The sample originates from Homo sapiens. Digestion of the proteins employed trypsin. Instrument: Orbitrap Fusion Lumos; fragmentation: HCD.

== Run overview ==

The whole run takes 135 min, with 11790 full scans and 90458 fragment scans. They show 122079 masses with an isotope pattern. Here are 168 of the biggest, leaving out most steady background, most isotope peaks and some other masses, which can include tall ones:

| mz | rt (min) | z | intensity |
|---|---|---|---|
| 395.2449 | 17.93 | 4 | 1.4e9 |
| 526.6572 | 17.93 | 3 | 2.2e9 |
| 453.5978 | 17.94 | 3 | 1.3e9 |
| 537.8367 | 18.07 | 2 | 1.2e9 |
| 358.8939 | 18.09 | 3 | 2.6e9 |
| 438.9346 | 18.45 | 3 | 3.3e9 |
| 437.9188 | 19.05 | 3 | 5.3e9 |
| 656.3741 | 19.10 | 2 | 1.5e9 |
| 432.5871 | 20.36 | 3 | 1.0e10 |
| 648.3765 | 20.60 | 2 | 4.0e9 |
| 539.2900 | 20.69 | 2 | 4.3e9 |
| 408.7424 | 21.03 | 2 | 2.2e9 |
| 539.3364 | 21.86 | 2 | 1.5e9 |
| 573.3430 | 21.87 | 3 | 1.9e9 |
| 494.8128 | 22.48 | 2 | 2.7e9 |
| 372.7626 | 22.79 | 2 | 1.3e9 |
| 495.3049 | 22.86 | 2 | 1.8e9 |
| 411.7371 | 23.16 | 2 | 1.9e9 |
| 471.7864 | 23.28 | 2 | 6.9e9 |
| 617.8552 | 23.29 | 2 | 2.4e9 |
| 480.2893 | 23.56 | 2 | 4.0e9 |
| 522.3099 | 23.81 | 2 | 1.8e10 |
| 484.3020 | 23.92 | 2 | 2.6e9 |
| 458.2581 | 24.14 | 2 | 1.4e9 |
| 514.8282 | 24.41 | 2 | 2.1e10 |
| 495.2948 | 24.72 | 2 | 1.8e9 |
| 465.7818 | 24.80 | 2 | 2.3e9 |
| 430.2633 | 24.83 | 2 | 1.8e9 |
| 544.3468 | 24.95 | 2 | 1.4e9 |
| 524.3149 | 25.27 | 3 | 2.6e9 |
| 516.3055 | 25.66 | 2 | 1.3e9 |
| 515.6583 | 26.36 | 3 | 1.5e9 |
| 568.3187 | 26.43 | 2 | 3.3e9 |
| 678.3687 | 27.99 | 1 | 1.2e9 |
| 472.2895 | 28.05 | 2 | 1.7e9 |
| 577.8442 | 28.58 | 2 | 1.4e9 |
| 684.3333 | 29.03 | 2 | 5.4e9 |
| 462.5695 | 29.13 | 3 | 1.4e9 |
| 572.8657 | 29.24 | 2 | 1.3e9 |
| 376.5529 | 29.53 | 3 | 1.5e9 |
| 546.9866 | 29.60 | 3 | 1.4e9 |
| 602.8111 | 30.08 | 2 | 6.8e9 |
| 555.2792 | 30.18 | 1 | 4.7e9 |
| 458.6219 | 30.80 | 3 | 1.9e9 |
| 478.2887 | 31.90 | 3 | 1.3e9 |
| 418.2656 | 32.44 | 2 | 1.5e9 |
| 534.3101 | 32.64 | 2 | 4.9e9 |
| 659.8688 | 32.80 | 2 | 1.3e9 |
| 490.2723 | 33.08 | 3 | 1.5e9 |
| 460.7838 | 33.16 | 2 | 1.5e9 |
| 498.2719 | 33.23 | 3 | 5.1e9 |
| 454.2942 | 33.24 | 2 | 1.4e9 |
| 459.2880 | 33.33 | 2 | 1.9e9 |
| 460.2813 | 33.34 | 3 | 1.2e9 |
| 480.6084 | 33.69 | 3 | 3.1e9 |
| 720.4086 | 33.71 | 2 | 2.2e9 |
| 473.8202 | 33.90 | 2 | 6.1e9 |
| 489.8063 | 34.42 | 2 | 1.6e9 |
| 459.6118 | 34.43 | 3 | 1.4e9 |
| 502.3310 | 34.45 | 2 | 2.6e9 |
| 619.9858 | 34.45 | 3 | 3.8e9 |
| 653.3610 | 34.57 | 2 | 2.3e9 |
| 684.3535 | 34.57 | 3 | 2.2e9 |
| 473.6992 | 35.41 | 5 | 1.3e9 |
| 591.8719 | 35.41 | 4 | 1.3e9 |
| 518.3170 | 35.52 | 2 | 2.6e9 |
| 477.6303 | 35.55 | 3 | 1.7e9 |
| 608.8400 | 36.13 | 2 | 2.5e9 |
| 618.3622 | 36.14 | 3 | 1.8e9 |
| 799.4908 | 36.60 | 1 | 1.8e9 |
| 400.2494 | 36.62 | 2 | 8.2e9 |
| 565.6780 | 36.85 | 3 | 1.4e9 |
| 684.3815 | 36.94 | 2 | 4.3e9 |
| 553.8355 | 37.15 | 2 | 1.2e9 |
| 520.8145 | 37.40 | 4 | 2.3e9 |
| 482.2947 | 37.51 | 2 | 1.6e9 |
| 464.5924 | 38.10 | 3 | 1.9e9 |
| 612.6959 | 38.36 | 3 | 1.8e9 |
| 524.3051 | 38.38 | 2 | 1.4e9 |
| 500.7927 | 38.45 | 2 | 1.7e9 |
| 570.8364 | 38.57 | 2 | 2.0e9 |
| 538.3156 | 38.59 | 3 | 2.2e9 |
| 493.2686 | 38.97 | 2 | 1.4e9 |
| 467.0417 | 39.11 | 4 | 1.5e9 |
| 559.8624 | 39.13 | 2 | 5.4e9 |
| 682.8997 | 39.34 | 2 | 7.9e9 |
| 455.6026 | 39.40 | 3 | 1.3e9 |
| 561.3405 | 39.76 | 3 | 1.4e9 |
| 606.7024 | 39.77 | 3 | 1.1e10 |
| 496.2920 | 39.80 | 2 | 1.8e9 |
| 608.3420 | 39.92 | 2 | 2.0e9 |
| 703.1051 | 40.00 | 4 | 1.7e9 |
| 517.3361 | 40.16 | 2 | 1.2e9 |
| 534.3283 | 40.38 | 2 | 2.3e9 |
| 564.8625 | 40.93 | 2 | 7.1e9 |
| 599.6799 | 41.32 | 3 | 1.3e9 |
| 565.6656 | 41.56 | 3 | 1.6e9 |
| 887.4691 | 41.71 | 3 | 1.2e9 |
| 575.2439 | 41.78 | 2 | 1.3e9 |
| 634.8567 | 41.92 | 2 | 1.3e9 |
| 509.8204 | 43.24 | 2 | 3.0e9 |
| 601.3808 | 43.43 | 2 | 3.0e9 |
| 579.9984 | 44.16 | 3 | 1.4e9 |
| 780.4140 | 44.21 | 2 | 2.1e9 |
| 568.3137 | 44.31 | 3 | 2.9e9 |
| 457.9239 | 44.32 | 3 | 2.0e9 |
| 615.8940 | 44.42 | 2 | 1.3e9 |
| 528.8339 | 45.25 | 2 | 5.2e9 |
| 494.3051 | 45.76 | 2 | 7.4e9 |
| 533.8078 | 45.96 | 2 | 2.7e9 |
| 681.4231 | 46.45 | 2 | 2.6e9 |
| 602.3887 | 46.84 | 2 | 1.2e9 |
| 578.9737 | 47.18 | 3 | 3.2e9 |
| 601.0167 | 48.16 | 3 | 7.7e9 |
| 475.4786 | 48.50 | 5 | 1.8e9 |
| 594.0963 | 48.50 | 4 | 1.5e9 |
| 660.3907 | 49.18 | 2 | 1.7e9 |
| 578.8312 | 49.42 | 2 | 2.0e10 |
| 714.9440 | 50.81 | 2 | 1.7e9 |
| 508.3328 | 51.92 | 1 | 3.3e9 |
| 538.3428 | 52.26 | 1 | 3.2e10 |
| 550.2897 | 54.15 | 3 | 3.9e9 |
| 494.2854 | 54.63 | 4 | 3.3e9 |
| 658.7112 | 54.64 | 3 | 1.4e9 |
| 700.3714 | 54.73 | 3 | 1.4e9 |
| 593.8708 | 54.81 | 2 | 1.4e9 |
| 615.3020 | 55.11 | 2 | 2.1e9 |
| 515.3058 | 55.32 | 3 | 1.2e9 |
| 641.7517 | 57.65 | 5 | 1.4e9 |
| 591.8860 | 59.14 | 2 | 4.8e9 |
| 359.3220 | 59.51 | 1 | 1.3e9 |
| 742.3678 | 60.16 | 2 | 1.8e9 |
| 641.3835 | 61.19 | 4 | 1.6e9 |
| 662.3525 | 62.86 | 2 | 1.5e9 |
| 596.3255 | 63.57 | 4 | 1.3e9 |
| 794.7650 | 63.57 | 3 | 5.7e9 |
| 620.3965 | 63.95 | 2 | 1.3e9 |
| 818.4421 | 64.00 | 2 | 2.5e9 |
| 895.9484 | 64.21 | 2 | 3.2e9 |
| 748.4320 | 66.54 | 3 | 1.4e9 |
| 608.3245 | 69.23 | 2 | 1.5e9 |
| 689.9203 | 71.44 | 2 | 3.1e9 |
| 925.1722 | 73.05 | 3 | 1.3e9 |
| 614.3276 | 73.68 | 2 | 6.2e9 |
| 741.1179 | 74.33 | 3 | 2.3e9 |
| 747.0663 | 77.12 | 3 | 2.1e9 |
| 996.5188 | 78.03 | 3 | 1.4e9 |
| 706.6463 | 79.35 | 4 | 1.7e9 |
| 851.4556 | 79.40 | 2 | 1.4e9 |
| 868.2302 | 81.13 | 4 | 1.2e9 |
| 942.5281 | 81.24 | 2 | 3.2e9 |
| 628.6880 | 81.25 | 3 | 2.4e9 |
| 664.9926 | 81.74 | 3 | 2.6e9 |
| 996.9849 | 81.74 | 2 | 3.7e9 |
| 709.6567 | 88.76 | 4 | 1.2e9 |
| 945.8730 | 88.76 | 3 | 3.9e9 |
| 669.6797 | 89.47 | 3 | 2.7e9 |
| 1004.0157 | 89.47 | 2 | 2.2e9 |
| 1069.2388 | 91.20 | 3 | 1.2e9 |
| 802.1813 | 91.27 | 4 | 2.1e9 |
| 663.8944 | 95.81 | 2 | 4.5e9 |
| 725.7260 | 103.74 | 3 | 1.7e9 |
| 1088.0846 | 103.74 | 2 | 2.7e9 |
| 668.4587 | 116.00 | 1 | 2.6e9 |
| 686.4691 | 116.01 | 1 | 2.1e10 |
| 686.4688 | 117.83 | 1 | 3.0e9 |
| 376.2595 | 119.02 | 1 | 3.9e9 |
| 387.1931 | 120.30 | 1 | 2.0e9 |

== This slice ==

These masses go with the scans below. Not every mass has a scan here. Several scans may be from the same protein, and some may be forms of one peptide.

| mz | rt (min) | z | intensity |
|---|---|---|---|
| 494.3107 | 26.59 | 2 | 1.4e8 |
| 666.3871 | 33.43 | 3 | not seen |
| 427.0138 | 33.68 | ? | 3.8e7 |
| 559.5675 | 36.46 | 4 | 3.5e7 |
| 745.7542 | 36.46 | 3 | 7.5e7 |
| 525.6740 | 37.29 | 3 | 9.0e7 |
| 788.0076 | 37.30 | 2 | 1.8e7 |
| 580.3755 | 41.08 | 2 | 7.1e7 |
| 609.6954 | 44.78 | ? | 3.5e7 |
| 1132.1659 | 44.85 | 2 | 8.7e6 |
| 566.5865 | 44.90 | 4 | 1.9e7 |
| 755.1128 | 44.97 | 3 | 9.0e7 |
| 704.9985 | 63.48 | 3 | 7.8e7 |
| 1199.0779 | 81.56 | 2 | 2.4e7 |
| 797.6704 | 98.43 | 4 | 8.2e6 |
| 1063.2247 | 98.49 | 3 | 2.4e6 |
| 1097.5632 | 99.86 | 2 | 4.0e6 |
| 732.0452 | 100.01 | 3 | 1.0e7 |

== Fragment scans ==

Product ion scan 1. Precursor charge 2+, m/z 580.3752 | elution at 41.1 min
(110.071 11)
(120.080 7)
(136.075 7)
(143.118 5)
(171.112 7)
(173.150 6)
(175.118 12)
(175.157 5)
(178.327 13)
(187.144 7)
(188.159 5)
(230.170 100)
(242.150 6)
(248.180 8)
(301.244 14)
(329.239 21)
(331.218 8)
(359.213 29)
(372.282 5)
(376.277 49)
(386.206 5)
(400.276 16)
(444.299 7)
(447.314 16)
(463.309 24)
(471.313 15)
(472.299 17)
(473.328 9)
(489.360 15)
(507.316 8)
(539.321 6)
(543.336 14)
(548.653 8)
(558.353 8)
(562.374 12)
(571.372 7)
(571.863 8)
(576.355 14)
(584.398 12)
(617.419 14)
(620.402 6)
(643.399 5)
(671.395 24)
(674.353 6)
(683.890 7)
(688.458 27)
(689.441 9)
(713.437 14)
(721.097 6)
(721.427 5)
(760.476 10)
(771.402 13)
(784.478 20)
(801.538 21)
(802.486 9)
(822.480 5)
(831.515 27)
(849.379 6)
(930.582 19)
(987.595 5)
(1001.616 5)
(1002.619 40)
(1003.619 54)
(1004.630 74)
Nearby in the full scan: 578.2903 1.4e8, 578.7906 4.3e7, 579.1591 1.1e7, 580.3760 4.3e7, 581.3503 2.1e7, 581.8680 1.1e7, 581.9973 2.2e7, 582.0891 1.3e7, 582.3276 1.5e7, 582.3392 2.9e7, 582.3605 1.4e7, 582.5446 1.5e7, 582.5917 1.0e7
Fragment assignments: {"376.277": "y1+", "447.314": "y2+", "576.355": "y3+", "689.441": "y4+", "760.476": "y5+", "831.515": "y6+", "329.239": "b1+", "400.276": "b2+", "471.313": "b3+", "584.398": "b4+", "713.437": "b5+", "784.478": "b6+", "301.244": "a1+", "372.282": "a2+", "571.372": "parent-H2O++", "571.863": "parent-NH3++", "230.170": "cleaved tag"}
Assignment: (+229.16)-VAALEAK(+229.16) 90%
From: Abscission/NoCut checkpoint regulator (ZFYVE19, Q96K21)

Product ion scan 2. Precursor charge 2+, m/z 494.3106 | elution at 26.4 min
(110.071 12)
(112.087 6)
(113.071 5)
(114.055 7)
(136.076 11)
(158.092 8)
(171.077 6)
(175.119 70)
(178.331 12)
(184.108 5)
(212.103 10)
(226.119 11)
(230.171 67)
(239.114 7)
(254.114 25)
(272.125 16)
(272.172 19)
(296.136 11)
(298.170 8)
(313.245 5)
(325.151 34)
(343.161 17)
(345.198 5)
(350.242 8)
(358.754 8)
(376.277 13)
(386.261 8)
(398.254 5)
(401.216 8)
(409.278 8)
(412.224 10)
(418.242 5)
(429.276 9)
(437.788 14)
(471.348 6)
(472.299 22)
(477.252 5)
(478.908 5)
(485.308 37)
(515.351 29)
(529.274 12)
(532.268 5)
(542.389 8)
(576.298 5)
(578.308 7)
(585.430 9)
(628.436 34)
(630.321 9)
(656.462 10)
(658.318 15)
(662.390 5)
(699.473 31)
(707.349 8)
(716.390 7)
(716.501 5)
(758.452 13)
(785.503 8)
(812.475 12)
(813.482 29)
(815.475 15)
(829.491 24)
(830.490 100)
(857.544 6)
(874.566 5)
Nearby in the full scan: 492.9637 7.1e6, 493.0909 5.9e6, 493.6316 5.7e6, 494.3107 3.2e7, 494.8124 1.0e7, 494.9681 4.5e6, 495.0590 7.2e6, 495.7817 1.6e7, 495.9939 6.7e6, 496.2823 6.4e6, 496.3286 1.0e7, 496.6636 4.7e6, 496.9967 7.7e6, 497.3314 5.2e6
Fragment assignments: {"175.119": "y1+", "716.501": "y4+", "358.754": "y4++", "409.278": "y5++", "874.566": "y6+", "437.788": "y6++", "114.055": "b1+", "171.077": "b2+", "272.125": "b3+", "343.161": "b4+", "158.092": "y1-NH3+", "515.351": "y2-NH3+", "628.436": "y3-NH3+", "699.473": "y4-NH3+", "350.242": "y4-NH3++", "857.544": "y6-NH3+", "429.276": "y6-NH3++", "254.114": "b3-H2O+", "325.151": "b4-H2O+", "398.254": "b6-H2O++", "485.308": "parent-H2O++", "542.389": "internal-ALK(+229.16)", "112.087": "R-NH3 immonium", "230.171": "cleaved tag"}
Assignment: (+42.01)-AGTALK(+229.16)R 99%
From: Ubiquitin-conjugating enzyme E2 G2 (UBE2G2, P60604)

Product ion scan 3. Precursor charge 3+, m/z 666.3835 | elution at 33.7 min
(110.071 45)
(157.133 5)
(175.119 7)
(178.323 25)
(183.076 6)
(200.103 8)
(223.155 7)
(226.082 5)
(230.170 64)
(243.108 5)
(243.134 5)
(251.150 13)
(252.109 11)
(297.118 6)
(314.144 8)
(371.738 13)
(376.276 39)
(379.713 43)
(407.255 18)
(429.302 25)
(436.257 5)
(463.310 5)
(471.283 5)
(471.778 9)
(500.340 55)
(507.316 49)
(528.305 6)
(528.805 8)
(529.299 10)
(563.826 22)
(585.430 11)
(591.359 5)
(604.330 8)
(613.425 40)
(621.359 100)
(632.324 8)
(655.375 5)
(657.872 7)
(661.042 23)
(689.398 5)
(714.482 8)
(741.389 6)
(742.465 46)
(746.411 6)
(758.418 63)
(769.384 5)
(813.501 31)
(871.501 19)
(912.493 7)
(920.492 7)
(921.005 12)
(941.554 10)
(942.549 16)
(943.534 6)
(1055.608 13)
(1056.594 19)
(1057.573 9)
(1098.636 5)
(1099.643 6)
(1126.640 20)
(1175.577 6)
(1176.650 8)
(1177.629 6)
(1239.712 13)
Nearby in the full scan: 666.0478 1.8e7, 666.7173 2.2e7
Fragment assignments: {"376.276": "y1+", "507.316": "y2+", "621.359": "y3+", "758.418": "y4+", "379.713": "y4++", "871.501": "y5+", "436.257": "y5++", "942.549": "y6+", "471.778": "y6++", "1056.594": "y7+", "429.302": "b2+", "500.340": "b3+", "613.425": "b4+", "742.465": "b5+", "371.738": "b5++", "813.501": "b6+", "407.255": "b6++", "941.554": "b7+", "471.283": "b7++", "1055.608": "b8+", "528.305": "b8++", "1126.640": "b9+", "563.826": "b9++", "1239.712": "b10+", "604.330": "y3-NH3+", "741.389": "y4-NH3+", "585.430": "a4+", "200.103": "internal-AQ", "223.155": "internal-LH-CO", "243.108": "internal-QN", "243.134": "internal-LE", "251.150": "internal-LH", "252.109": "internal-HN", "314.144": "internal-AQN", "110.071": "H immonium", "230.170": "cleaved tag"}
Assignment: K(+229.16)AALEAQNALHNMK(+229.16) 80%; else (+229.16)-KAALEAQNALHNMK(+229.16) 20%
From: CUGBP Elav-like family member 1 (CELF1, Q92879)

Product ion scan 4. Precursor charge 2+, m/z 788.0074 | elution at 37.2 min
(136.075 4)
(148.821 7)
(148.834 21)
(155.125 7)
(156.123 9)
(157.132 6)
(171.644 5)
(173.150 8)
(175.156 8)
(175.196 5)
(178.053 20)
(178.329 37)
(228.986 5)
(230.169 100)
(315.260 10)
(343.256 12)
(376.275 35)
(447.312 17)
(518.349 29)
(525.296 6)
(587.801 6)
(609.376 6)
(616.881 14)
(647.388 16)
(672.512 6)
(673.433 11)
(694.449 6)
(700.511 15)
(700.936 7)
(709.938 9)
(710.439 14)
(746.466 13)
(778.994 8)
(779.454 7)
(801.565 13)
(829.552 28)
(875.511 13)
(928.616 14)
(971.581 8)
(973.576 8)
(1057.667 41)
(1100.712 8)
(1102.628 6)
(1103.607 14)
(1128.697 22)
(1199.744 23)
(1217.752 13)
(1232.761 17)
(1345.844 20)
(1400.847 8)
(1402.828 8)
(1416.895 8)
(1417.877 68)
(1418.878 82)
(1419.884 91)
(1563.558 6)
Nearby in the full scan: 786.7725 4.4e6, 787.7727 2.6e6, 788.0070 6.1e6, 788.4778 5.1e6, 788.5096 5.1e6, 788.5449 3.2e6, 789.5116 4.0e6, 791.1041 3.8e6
Fragment assignments: {"376.275": "y1+", "447.312": "y2+", "518.349": "y3+", "647.388": "y4+", "746.466": "y5+", "875.511": "y6+", "1232.761": "y7+", "616.881": "y7++", "343.256": "b1+", "700.511": "b2+", "829.552": "b3+", "928.616": "b4+", "1057.667": "b5+", "1128.697": "b6+", "1199.744": "b7+", "315.260": "a1+", "672.512": "a2+", "801.565": "a3+", "1100.712": "a6+", "778.994": "parent-H2O++", "230.169": "cleaved tag"}
Assignment: (+229.16)-LK(+229.16)EVEAAK(+229.16) 99%
From: Protein kinase C and casein kinase substrate in neurons protein 2 (PACSIN2, Q9UNF0)

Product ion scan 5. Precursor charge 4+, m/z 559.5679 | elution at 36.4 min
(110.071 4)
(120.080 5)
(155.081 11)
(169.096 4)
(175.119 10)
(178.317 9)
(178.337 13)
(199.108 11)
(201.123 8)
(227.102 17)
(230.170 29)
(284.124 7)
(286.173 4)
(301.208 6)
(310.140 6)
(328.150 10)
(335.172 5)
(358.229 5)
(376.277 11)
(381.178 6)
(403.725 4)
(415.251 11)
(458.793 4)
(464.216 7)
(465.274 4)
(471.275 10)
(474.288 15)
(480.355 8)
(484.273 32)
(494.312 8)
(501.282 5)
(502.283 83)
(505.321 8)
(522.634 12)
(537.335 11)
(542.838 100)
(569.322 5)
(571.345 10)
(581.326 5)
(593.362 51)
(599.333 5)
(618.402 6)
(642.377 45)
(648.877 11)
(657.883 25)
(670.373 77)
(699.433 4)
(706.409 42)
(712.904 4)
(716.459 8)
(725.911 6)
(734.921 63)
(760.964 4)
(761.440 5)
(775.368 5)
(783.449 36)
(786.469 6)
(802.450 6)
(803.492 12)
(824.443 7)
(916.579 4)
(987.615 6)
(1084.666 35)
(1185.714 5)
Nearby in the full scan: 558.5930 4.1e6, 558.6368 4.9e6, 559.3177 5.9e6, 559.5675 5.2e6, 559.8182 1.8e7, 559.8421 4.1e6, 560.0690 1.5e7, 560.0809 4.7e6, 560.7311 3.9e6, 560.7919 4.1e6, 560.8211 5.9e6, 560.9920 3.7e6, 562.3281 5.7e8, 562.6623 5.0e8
Fragment assignments: {"175.119": "y1+", "716.459": "y4+", "803.492": "y5+", "916.579": "y6+", "458.793": "y6++", "987.615": "y7+", "494.312": "y7++", "1084.666": "y8+", "542.838": "y8++", "1185.714": "y9+", "593.362": "y9++", "657.883": "y10++", "706.409": "y11++", "471.275": "y11+++", "734.921": "y12++", "783.449": "y13++", "522.634": "y13+++", "301.208": "b1+", "358.229": "b2+", "415.251": "b3+", "502.283": "b4+", "599.333": "b5+", "670.373": "b6+", "824.443": "b8+", "699.433": "y4-NH3+", "786.469": "y5-NH3+", "648.877": "y10-H2O++", "725.911": "y12-H2O++", "484.273": "b4-H2O+", "581.326": "b5-H2O+", "474.288": "a4+", "642.377": "a6+", "155.081": "internal-PG", "169.096": "internal-PA", "199.108": "internal-TP", "201.123": "internal-IS", "227.102": "internal-PE", "284.124": "internal-GPE", "310.140": "internal-PET-H2O", "328.150": "internal-PET", "381.178": "internal-PGPE", "230.170": "cleaved tag"}
Assignment: (+229.16)-AGGSPAPGPETPAISPSK(+229.16)R 99%
From: Deoxyuridine 5'-triphosphate nucleotidohydrolase, mitochondrial (DUT, P33316)

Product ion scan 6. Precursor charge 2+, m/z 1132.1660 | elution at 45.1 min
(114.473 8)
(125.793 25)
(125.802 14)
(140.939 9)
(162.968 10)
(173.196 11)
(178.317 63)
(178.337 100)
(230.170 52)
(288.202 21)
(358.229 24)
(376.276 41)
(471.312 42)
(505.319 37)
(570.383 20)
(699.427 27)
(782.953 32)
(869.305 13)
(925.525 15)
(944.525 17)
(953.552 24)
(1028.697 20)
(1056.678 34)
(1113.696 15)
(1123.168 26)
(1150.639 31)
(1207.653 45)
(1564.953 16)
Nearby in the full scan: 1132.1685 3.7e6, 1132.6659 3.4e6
Fragment assignments: {"376.276": "y1+", "505.319": "y2+", "925.525": "y6+", "1150.639": "y8+", "1207.653": "y9+", "782.953": "y10++", "953.552": "y13++", "358.229": "b1+", "471.312": "b2+", "570.383": "b3+", "699.427": "b4+", "1056.678": "b5+", "1113.696": "b6+", "944.525": "b13++", "1123.168": "parent-H2O++", "230.170": "cleaved tag"}
Assignment: (+229.16)-QLVEK(+229.16)GPQYGTVEK(+229.16) 99%
From: Protein kinase C and casein kinase substrate in neurons protein 2 (PACSIN2, Q9UNF0)

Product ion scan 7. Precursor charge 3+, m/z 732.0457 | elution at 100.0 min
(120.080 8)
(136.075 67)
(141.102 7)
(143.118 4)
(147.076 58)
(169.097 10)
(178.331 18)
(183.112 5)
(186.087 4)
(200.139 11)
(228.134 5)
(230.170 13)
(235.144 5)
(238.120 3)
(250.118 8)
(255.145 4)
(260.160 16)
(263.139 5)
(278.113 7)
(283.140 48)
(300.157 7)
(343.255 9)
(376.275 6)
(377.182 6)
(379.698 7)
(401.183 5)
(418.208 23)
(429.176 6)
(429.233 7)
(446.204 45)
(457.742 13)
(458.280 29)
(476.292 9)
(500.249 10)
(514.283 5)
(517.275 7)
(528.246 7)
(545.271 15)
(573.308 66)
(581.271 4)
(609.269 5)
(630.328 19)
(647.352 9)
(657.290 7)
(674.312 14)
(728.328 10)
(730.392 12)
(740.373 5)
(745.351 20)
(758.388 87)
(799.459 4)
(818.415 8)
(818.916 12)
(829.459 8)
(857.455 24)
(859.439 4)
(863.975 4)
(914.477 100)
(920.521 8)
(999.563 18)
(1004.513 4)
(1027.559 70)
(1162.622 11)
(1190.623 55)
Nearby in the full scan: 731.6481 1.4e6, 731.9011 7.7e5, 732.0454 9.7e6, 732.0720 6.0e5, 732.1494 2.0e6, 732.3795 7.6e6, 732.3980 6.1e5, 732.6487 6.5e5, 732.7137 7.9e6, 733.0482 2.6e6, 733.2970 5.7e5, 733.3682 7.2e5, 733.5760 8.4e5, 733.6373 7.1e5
Fragment assignments: {"147.076": "y1+", "260.160": "y2+", "343.255": "b1+", "458.280": "b2+", "573.308": "b3+", "630.328": "b4+", "758.388": "b5+", "857.455": "b6+", "914.477": "b7+", "1027.559": "b8+", "1190.623": "b9+", "740.373": "b5-H2O+", "730.392": "a5+", "829.459": "a6+", "999.563": "a8+", "1162.622": "a9+", "141.102": "internal-PA-CO", "169.097": "internal-PA", "186.087": "internal-GQ", "200.139": "internal-QV-CO", "228.134": "internal-QV", "235.144": "internal-YV-CO", "250.118": "internal-NY-CO", "263.139": "internal-YV", "278.113": "internal-NY", "283.140": "internal-PAN", "300.157": "internal-VEA", "377.182": "internal-NYV", "446.204": "internal-YPAN", "545.271": "internal-PANYV", "674.312": "internal-PANYVE", "136.075": "Y immonium", "230.170": "cleaved tag"}
Assignment: (+229.16)-LDN(+0.98)GQVGLYPANYVEAIQ 99%
From: Protein kinase C and casein kinase substrate in neurons protein 2 (PACSIN2, Q9UNF0)

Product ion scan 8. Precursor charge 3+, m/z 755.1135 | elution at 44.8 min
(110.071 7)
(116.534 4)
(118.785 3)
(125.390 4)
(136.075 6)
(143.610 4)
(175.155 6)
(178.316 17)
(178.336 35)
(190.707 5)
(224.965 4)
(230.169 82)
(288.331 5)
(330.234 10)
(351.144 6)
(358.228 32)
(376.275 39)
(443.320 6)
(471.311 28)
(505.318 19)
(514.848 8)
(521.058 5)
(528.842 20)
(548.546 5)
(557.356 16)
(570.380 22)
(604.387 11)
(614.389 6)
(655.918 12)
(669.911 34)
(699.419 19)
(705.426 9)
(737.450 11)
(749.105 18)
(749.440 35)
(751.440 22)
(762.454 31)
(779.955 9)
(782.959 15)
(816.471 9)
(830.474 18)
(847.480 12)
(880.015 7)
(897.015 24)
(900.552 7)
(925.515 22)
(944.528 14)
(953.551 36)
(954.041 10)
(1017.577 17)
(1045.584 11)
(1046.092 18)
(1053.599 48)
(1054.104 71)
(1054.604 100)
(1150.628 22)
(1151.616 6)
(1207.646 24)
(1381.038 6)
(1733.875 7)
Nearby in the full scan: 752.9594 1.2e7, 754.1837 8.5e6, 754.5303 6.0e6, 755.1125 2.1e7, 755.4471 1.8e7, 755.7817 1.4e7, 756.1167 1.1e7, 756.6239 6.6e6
The same neutral mass as scan 6, in a different charge state and at about the same time. Shared peaks include scan 6's b13++, y1+, y2+, y6+, y8+, y9+, y10++ and y13++.
Fragment assignments: {"376.275": "y1+", "505.318": "y2+", "604.387": "y3+", "705.426": "y4+", "762.454": "y5+", "925.515": "y6+", "1150.628": "y8+", "1207.646": "y9+", "782.959": "y10++", "847.480": "y11++", "897.015": "y12++", "953.551": "y13++", "358.228": "b1+", "471.311": "b2+", "570.380": "b3+", "699.419": "b4+", "528.842": "b5++", "557.356": "b6++", "669.911": "b8++", "751.440": "b9++", "779.955": "b10++", "830.474": "b11++", "880.015": "b12++", "944.528": "b13++", "330.234": "a1+", "443.320": "a2+", "749.105": "parent-H2O+++", "749.440": "parent-NH3+++", "136.075": "Y immonium", "230.169": "cleaved tag"}
Assignment: (+229.16)-QLVEK(+229.16)GPQYGTVEK(+229.16) 99%
From: Protein kinase C and casein kinase substrate in neurons protein 2 (PACSIN2, Q9UNF0)

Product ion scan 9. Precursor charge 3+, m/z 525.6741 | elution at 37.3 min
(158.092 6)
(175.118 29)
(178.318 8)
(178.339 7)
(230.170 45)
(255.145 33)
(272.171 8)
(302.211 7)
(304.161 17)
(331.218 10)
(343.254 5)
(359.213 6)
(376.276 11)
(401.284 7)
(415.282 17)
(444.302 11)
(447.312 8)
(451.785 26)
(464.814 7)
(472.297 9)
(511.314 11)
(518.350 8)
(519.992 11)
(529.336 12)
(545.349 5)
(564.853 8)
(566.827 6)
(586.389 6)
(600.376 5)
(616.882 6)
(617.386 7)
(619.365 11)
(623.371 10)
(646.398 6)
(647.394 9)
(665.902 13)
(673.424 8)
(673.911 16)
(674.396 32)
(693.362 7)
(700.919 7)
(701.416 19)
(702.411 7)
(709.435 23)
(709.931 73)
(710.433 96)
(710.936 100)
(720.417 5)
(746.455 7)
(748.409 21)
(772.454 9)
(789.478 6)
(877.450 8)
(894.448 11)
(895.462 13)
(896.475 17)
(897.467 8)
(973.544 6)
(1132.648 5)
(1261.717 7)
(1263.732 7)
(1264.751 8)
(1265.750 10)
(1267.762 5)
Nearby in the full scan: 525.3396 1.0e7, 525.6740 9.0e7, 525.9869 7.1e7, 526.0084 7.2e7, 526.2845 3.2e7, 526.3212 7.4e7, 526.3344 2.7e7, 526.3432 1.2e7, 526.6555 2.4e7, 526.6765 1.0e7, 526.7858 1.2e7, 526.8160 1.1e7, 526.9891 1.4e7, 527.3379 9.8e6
The same neutral mass as scan 4, in a different charge state and at about the same time. Shared peaks include scan 4's b1+, y1+, y2+, y3+, y4+, y5+ and y7++.
Fragment assignments: {"376.276": "y1+", "447.312": "y2+", "518.350": "y3+", "647.394": "y4+", "746.455": "y5+", "616.882": "y7++", "343.254": "b1+", "415.282": "b3++", "464.814": "b4++", "529.336": "b5++", "564.853": "b6++", "600.376": "b7++", "519.992": "parent-NH3+++", "230.170": "cleaved tag", "617.386": "y7++ iso1"}
Assignment: (+229.16)-LK(+229.16)EVEAAK(+229.16) 90%
From: Protein kinase C and casein kinase substrate in neurons protein 2 (PACSIN2, Q9UNF0)

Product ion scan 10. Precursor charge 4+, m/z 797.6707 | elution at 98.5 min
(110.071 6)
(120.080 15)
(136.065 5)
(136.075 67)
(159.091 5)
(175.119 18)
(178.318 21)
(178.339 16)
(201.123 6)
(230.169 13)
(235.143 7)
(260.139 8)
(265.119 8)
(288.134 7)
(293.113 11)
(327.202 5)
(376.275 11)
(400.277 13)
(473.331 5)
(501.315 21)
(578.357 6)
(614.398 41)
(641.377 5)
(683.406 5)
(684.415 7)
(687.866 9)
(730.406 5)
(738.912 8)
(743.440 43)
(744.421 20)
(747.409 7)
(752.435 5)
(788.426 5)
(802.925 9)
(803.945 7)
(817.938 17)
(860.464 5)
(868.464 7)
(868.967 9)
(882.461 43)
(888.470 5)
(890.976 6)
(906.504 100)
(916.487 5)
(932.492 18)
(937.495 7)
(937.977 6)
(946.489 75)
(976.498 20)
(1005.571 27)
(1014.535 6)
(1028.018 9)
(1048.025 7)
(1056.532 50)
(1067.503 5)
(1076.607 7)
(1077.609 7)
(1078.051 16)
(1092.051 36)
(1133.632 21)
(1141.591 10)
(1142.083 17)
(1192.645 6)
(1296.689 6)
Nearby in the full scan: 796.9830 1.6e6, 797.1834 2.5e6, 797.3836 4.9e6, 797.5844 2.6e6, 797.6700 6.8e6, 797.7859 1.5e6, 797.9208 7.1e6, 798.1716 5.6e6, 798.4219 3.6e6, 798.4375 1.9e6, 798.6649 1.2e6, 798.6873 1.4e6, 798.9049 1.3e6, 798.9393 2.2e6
Fragment assignments: {"175.119": "y1+", "501.315": "y4+", "614.398": "y5+", "743.440": "y6+", "906.504": "y7+", "1005.571": "y8+", "1076.607": "y9+", "1133.632": "y10+", "1296.689": "y11+", "288.134": "b2+", "976.498": "b6+", "687.866": "b9++", "817.938": "b11++", "882.461": "b12++", "946.489": "b13++", "1028.018": "b14++", "1056.532": "b15++", "1092.051": "b16++", "1141.591": "b17++", "937.977": "b13-NH3++", "1048.025": "b15-NH3++", "260.139": "a2+", "265.119": "internal-YE-CO", "293.113": "internal-YE", "327.202": "internal-INV", "120.080": "F immonium", "136.075": "Y immonium", "159.091": "W immonium", "230.169": "cleaved tag", "1077.609": "y9+ iso1", "1142.083": "b17++ iso1"}
Assignment: TWSEK(+229.16)DLRELFEQYGAVYEINVLR 99%
From: CUGBP Elav-like family member 1 (CELF1, Q92879)

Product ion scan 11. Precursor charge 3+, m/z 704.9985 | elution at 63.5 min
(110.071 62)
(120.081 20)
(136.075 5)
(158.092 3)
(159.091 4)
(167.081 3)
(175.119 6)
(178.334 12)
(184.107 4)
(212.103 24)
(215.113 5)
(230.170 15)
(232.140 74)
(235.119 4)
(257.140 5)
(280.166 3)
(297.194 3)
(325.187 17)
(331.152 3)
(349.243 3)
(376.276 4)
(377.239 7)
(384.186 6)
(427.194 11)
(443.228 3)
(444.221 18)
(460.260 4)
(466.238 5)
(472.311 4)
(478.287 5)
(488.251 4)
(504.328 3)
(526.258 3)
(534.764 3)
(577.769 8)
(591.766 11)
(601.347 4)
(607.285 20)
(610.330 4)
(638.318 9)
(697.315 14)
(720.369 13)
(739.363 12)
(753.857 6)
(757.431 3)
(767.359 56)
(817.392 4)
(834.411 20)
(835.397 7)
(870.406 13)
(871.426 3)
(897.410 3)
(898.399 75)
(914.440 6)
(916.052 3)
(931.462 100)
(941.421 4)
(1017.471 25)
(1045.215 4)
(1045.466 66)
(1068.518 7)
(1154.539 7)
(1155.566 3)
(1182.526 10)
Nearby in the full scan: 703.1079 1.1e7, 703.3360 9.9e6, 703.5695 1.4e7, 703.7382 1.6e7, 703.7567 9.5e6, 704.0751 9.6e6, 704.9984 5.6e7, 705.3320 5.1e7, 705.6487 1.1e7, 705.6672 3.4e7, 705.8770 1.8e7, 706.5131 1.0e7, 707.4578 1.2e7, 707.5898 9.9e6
Fragment assignments: {"175.119": "y1+", "232.140": "y2+", "444.221": "y4+", "607.285": "y5+", "720.369": "y6+", "834.411": "y7+", "931.462": "y8+", "466.238": "y8++", "1068.518": "y9+", "534.764": "y9++", "377.239": "b1+", "478.287": "b2+", "638.318": "b3+", "767.359": "b4+", "898.399": "b5+", "1045.466": "b6+", "1182.526": "b7+", "591.766": "b7++", "697.315": "b9++", "753.857": "b10++", "941.421": "b13++", "158.092": "y1-NH3+", "215.113": "y2-NH3+", "427.194": "y4-NH3+", "914.440": "y8-NH3+", "349.243": "a1+", "739.363": "a4+", "870.406": "a5+", "1017.471": "a6+", "1154.539": "a7+", "184.107": "internal-PN-CO", "212.103": "internal-PN", "235.119": "internal-HP", "325.187": "internal-PNI", "488.251": "internal-PNIY", "110.071": "H immonium", "120.081": "F immonium", "136.075": "Y immonium", "230.170": "cleaved tag"}
Assignment: (+229.16)-FTC(+57.02)EMFHPNIYPDGR 99%
From: Ubiquitin-conjugating enzyme E2 G2 (UBE2G2, P60604)

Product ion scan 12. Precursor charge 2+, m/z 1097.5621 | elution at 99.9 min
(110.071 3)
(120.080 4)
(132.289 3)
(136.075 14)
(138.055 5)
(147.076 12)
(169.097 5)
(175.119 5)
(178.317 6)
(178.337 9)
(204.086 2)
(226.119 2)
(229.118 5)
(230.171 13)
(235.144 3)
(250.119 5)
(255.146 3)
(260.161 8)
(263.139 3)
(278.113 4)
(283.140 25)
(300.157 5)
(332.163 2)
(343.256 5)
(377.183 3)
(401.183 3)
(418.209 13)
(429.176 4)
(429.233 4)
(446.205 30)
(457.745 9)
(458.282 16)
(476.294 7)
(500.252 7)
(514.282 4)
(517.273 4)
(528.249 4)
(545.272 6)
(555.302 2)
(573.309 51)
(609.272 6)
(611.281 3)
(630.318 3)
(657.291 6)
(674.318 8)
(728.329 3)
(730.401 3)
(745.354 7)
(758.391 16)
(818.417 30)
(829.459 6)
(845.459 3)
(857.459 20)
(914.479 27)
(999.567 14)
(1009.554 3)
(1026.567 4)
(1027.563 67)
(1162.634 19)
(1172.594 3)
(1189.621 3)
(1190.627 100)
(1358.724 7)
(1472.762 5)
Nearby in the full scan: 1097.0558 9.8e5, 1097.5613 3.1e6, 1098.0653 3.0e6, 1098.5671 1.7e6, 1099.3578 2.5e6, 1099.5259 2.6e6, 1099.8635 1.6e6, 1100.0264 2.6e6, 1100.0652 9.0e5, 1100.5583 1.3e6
Same neutral mass as scan 7, at another charge and at about the same time. The peaks in common include scan 7's b3+, b5+, b6+, b7+, b8+, b9+, y1+ and y2+.
Fragment assignments: {"147.076": "y1+", "260.161": "y2+", "343.256": "b1+", "458.282": "b2+", "573.309": "b3+", "758.391": "b5+", "857.459": "b6+", "914.479": "b7+", "1027.563": "b8+", "1190.627": "b9+", "1358.724": "b11+", "1472.762": "b12+", "555.302": "b3-H2O+", "1009.554": "b8-H2O+", "829.459": "a6+", "999.567": "a8+", "1162.634": "a9+", "169.097": "internal-PA", "229.118": "internal-VE", "235.144": "internal-YV-CO", "250.119": "internal-NY-CO", "263.139": "internal-YV", "278.113": "internal-NY", "283.140": "internal-PAN", "300.157": "internal-VEA", "332.163": "internal-YPA", "377.183": "internal-NYV", "446.205": "internal-YPAN", "545.272": "internal-PANYV", "674.318": "internal-PANYVE", "136.075": "Y immonium", "230.171": "cleaved tag"}
Assignment: (+229.16)-LDN(+0.98)GQVGLYPANYVEAIQ 99%
From: Protein kinase C and casein kinase substrate in neurons protein 2 (PACSIN2, Q9UNF0)

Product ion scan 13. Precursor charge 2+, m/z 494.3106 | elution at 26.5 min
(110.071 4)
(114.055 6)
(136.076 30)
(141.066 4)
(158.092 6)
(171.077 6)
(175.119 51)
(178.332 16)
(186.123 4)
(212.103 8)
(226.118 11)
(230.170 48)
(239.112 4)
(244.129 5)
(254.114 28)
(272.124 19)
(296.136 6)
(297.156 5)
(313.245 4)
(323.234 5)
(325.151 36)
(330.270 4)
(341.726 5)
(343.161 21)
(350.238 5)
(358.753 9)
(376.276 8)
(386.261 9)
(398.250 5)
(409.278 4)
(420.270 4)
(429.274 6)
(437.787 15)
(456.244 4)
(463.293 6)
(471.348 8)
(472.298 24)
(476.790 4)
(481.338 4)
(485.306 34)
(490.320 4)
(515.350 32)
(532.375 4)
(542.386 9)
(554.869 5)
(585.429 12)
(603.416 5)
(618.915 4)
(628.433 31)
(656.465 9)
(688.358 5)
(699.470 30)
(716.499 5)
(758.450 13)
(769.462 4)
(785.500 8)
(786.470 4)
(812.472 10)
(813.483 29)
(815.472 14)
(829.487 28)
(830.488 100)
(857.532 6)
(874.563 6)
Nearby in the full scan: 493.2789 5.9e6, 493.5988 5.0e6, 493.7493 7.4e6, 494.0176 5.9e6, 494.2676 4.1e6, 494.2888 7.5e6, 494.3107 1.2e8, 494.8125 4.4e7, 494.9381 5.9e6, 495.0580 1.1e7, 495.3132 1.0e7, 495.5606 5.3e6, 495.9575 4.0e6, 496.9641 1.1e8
Same precursor as scan 2 and at about the same time. Shared peaks include scan 2's b3+, b4+, y1+, y4+, y4++, y5++, y6+ and y6++.
Fragment assignments: {"175.119": "y1+", "532.375": "y2+", "716.499": "y4+", "358.753": "y4++", "409.278": "y5++", "874.563": "y6+", "437.787": "y6++", "114.055": "b1+", "171.077": "b2+", "272.124": "b3+", "343.161": "b4+", "456.244": "b5+", "158.092": "y1-NH3+", "515.350": "y2-NH3+", "628.433": "y3-NH3+", "699.470": "y4-NH3+", "350.238": "y4-NH3++", "857.532": "y6-NH3+", "429.274": "y6-NH3++", "254.114": "b3-H2O+", "325.151": "b4-H2O+", "398.250": "b6-H2O++", "244.129": "a3+", "485.306": "parent-H2O++", "471.348": "internal-LK(+229.16)", "542.386": "internal-ALK(+229.16)", "230.170": "cleaved tag"}
Assignment: (+42.01)-AGTALK(+229.16)R 99%
From: Ubiquitin-conjugating enzyme E2 G2 (UBE2G2, P60604)

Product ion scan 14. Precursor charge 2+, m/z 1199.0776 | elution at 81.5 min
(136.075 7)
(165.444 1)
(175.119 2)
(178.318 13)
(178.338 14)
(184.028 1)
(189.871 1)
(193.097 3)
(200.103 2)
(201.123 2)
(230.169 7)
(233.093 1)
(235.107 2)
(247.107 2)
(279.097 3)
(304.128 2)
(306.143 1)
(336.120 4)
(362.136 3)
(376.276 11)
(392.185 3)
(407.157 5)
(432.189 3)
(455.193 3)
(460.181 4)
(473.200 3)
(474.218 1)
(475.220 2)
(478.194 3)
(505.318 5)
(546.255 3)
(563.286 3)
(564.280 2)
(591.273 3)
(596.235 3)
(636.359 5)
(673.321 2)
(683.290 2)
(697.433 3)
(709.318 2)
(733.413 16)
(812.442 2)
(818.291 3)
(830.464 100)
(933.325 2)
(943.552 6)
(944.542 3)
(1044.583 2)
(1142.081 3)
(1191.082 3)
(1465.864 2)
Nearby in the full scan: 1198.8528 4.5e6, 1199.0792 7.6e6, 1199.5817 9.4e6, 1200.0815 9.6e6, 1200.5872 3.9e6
Fragment assignments: {"376.276": "y1+", "505.318": "y2+", "636.359": "y3+", "733.413": "y4+", "830.464": "y5+", "943.552": "y6+", "200.103": "b3+", "478.194": "b5+", "591.273": "b6+", "460.181": "b5-H2O+", "563.286": "a6+", "235.107": "internal-AY", "279.097": "internal-YD", "336.120": "internal-GYD", "392.185": "internal-YDL", "407.157": "internal-AGYD", "455.193": "internal-PPME", "136.075": "Y immonium", "230.169": "cleaved tag"}
Assignment: AAGYDLYSAYDYTIPPMEK(+229.16) 99%
From: Deoxyuridine 5'-triphosphate nucleotidohydrolase, mitochondrial (DUT, P33316)

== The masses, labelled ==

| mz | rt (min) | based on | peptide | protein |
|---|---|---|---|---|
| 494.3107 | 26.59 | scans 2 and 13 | (+42.01)-AGTALK(+229.16)R | UBE2G2 |
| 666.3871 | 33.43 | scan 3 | K(+229.16)AALEAQNALHNMK(+229.16) (site uncertain) | CELF1 |
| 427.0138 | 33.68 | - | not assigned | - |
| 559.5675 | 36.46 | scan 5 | (+229.16)-AGGSPAPGPETPAISPSK(+229.16)R | DUT |
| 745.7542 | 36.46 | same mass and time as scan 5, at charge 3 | (+229.16)-AGGSPAPGPETPAISPSK(+229.16)R | DUT |
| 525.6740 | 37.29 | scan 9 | (+229.16)-LK(+229.16)EVEAAK(+229.16) | PACSIN2 |
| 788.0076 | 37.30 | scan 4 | (+229.16)-LK(+229.16)EVEAAK(+229.16) | PACSIN2 |
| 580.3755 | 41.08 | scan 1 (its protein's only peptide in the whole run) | (+229.16)-VAALEAK(+229.16) | ZFYVE19 (rests on one peptide) |
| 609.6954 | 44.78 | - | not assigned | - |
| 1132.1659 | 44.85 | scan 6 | (+229.16)-QLVEK(+229.16)GPQYGTVEK(+229.16) | PACSIN2 |
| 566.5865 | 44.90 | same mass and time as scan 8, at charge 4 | (+229.16)-QLVEK(+229.16)GPQYGTVEK(+229.16) | PACSIN2 |
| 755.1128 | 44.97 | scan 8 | (+229.16)-QLVEK(+229.16)GPQYGTVEK(+229.16) | PACSIN2 |
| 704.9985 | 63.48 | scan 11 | (+229.16)-FTC(+57.02)EMFHPNIYPDGR | UBE2G2 |
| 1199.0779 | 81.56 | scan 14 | AAGYDLYSAYDYTIPPMEK(+229.16) | DUT |
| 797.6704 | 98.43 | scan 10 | TWSEK(+229.16)DLRELFEQYGAVYEINVLR | CELF1 |
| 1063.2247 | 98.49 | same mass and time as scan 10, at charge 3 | TWSEK(+229.16)DLRELFEQYGAVYEINVLR | CELF1 |
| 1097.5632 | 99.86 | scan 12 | (+229.16)-LDN(+0.98)GQVGLYPANYVEAIQ | PACSIN2 |
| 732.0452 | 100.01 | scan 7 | (+229.16)-LDN(+0.98)GQVGLYPANYVEAIQ | PACSIN2 |

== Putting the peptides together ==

- Scans 2, 11 and 13: 2 peptides of Ubiquitin-conjugating enzyme E2 G2 (UBE2G2, P60604). These scans cover residues 2-8 and 73-87 of its 165 residues.
- Scans 3 and 10: 2 peptides of CUGBP Elav-like family member 1 (CELF1, Q92879). These scans cover residues 26-49 and 70-83 of its 486 residues.
- Scans 4, 6, 7, 8, 9 and 12: 3 peptides of Protein kinase C and casein kinase substrate in neurons protein 2 (PACSIN2, Q9UNF0). These scans cover residues 68-81, 149-156 and 469-486 of its 486 residues.
- Scans 5 and 14: 2 peptides of Deoxyuridine 5'-triphosphate nucleotidohydrolase, mitochondrial (DUT, P33316). These scans cover residues 85-103 and 133-151 of its 252 residues.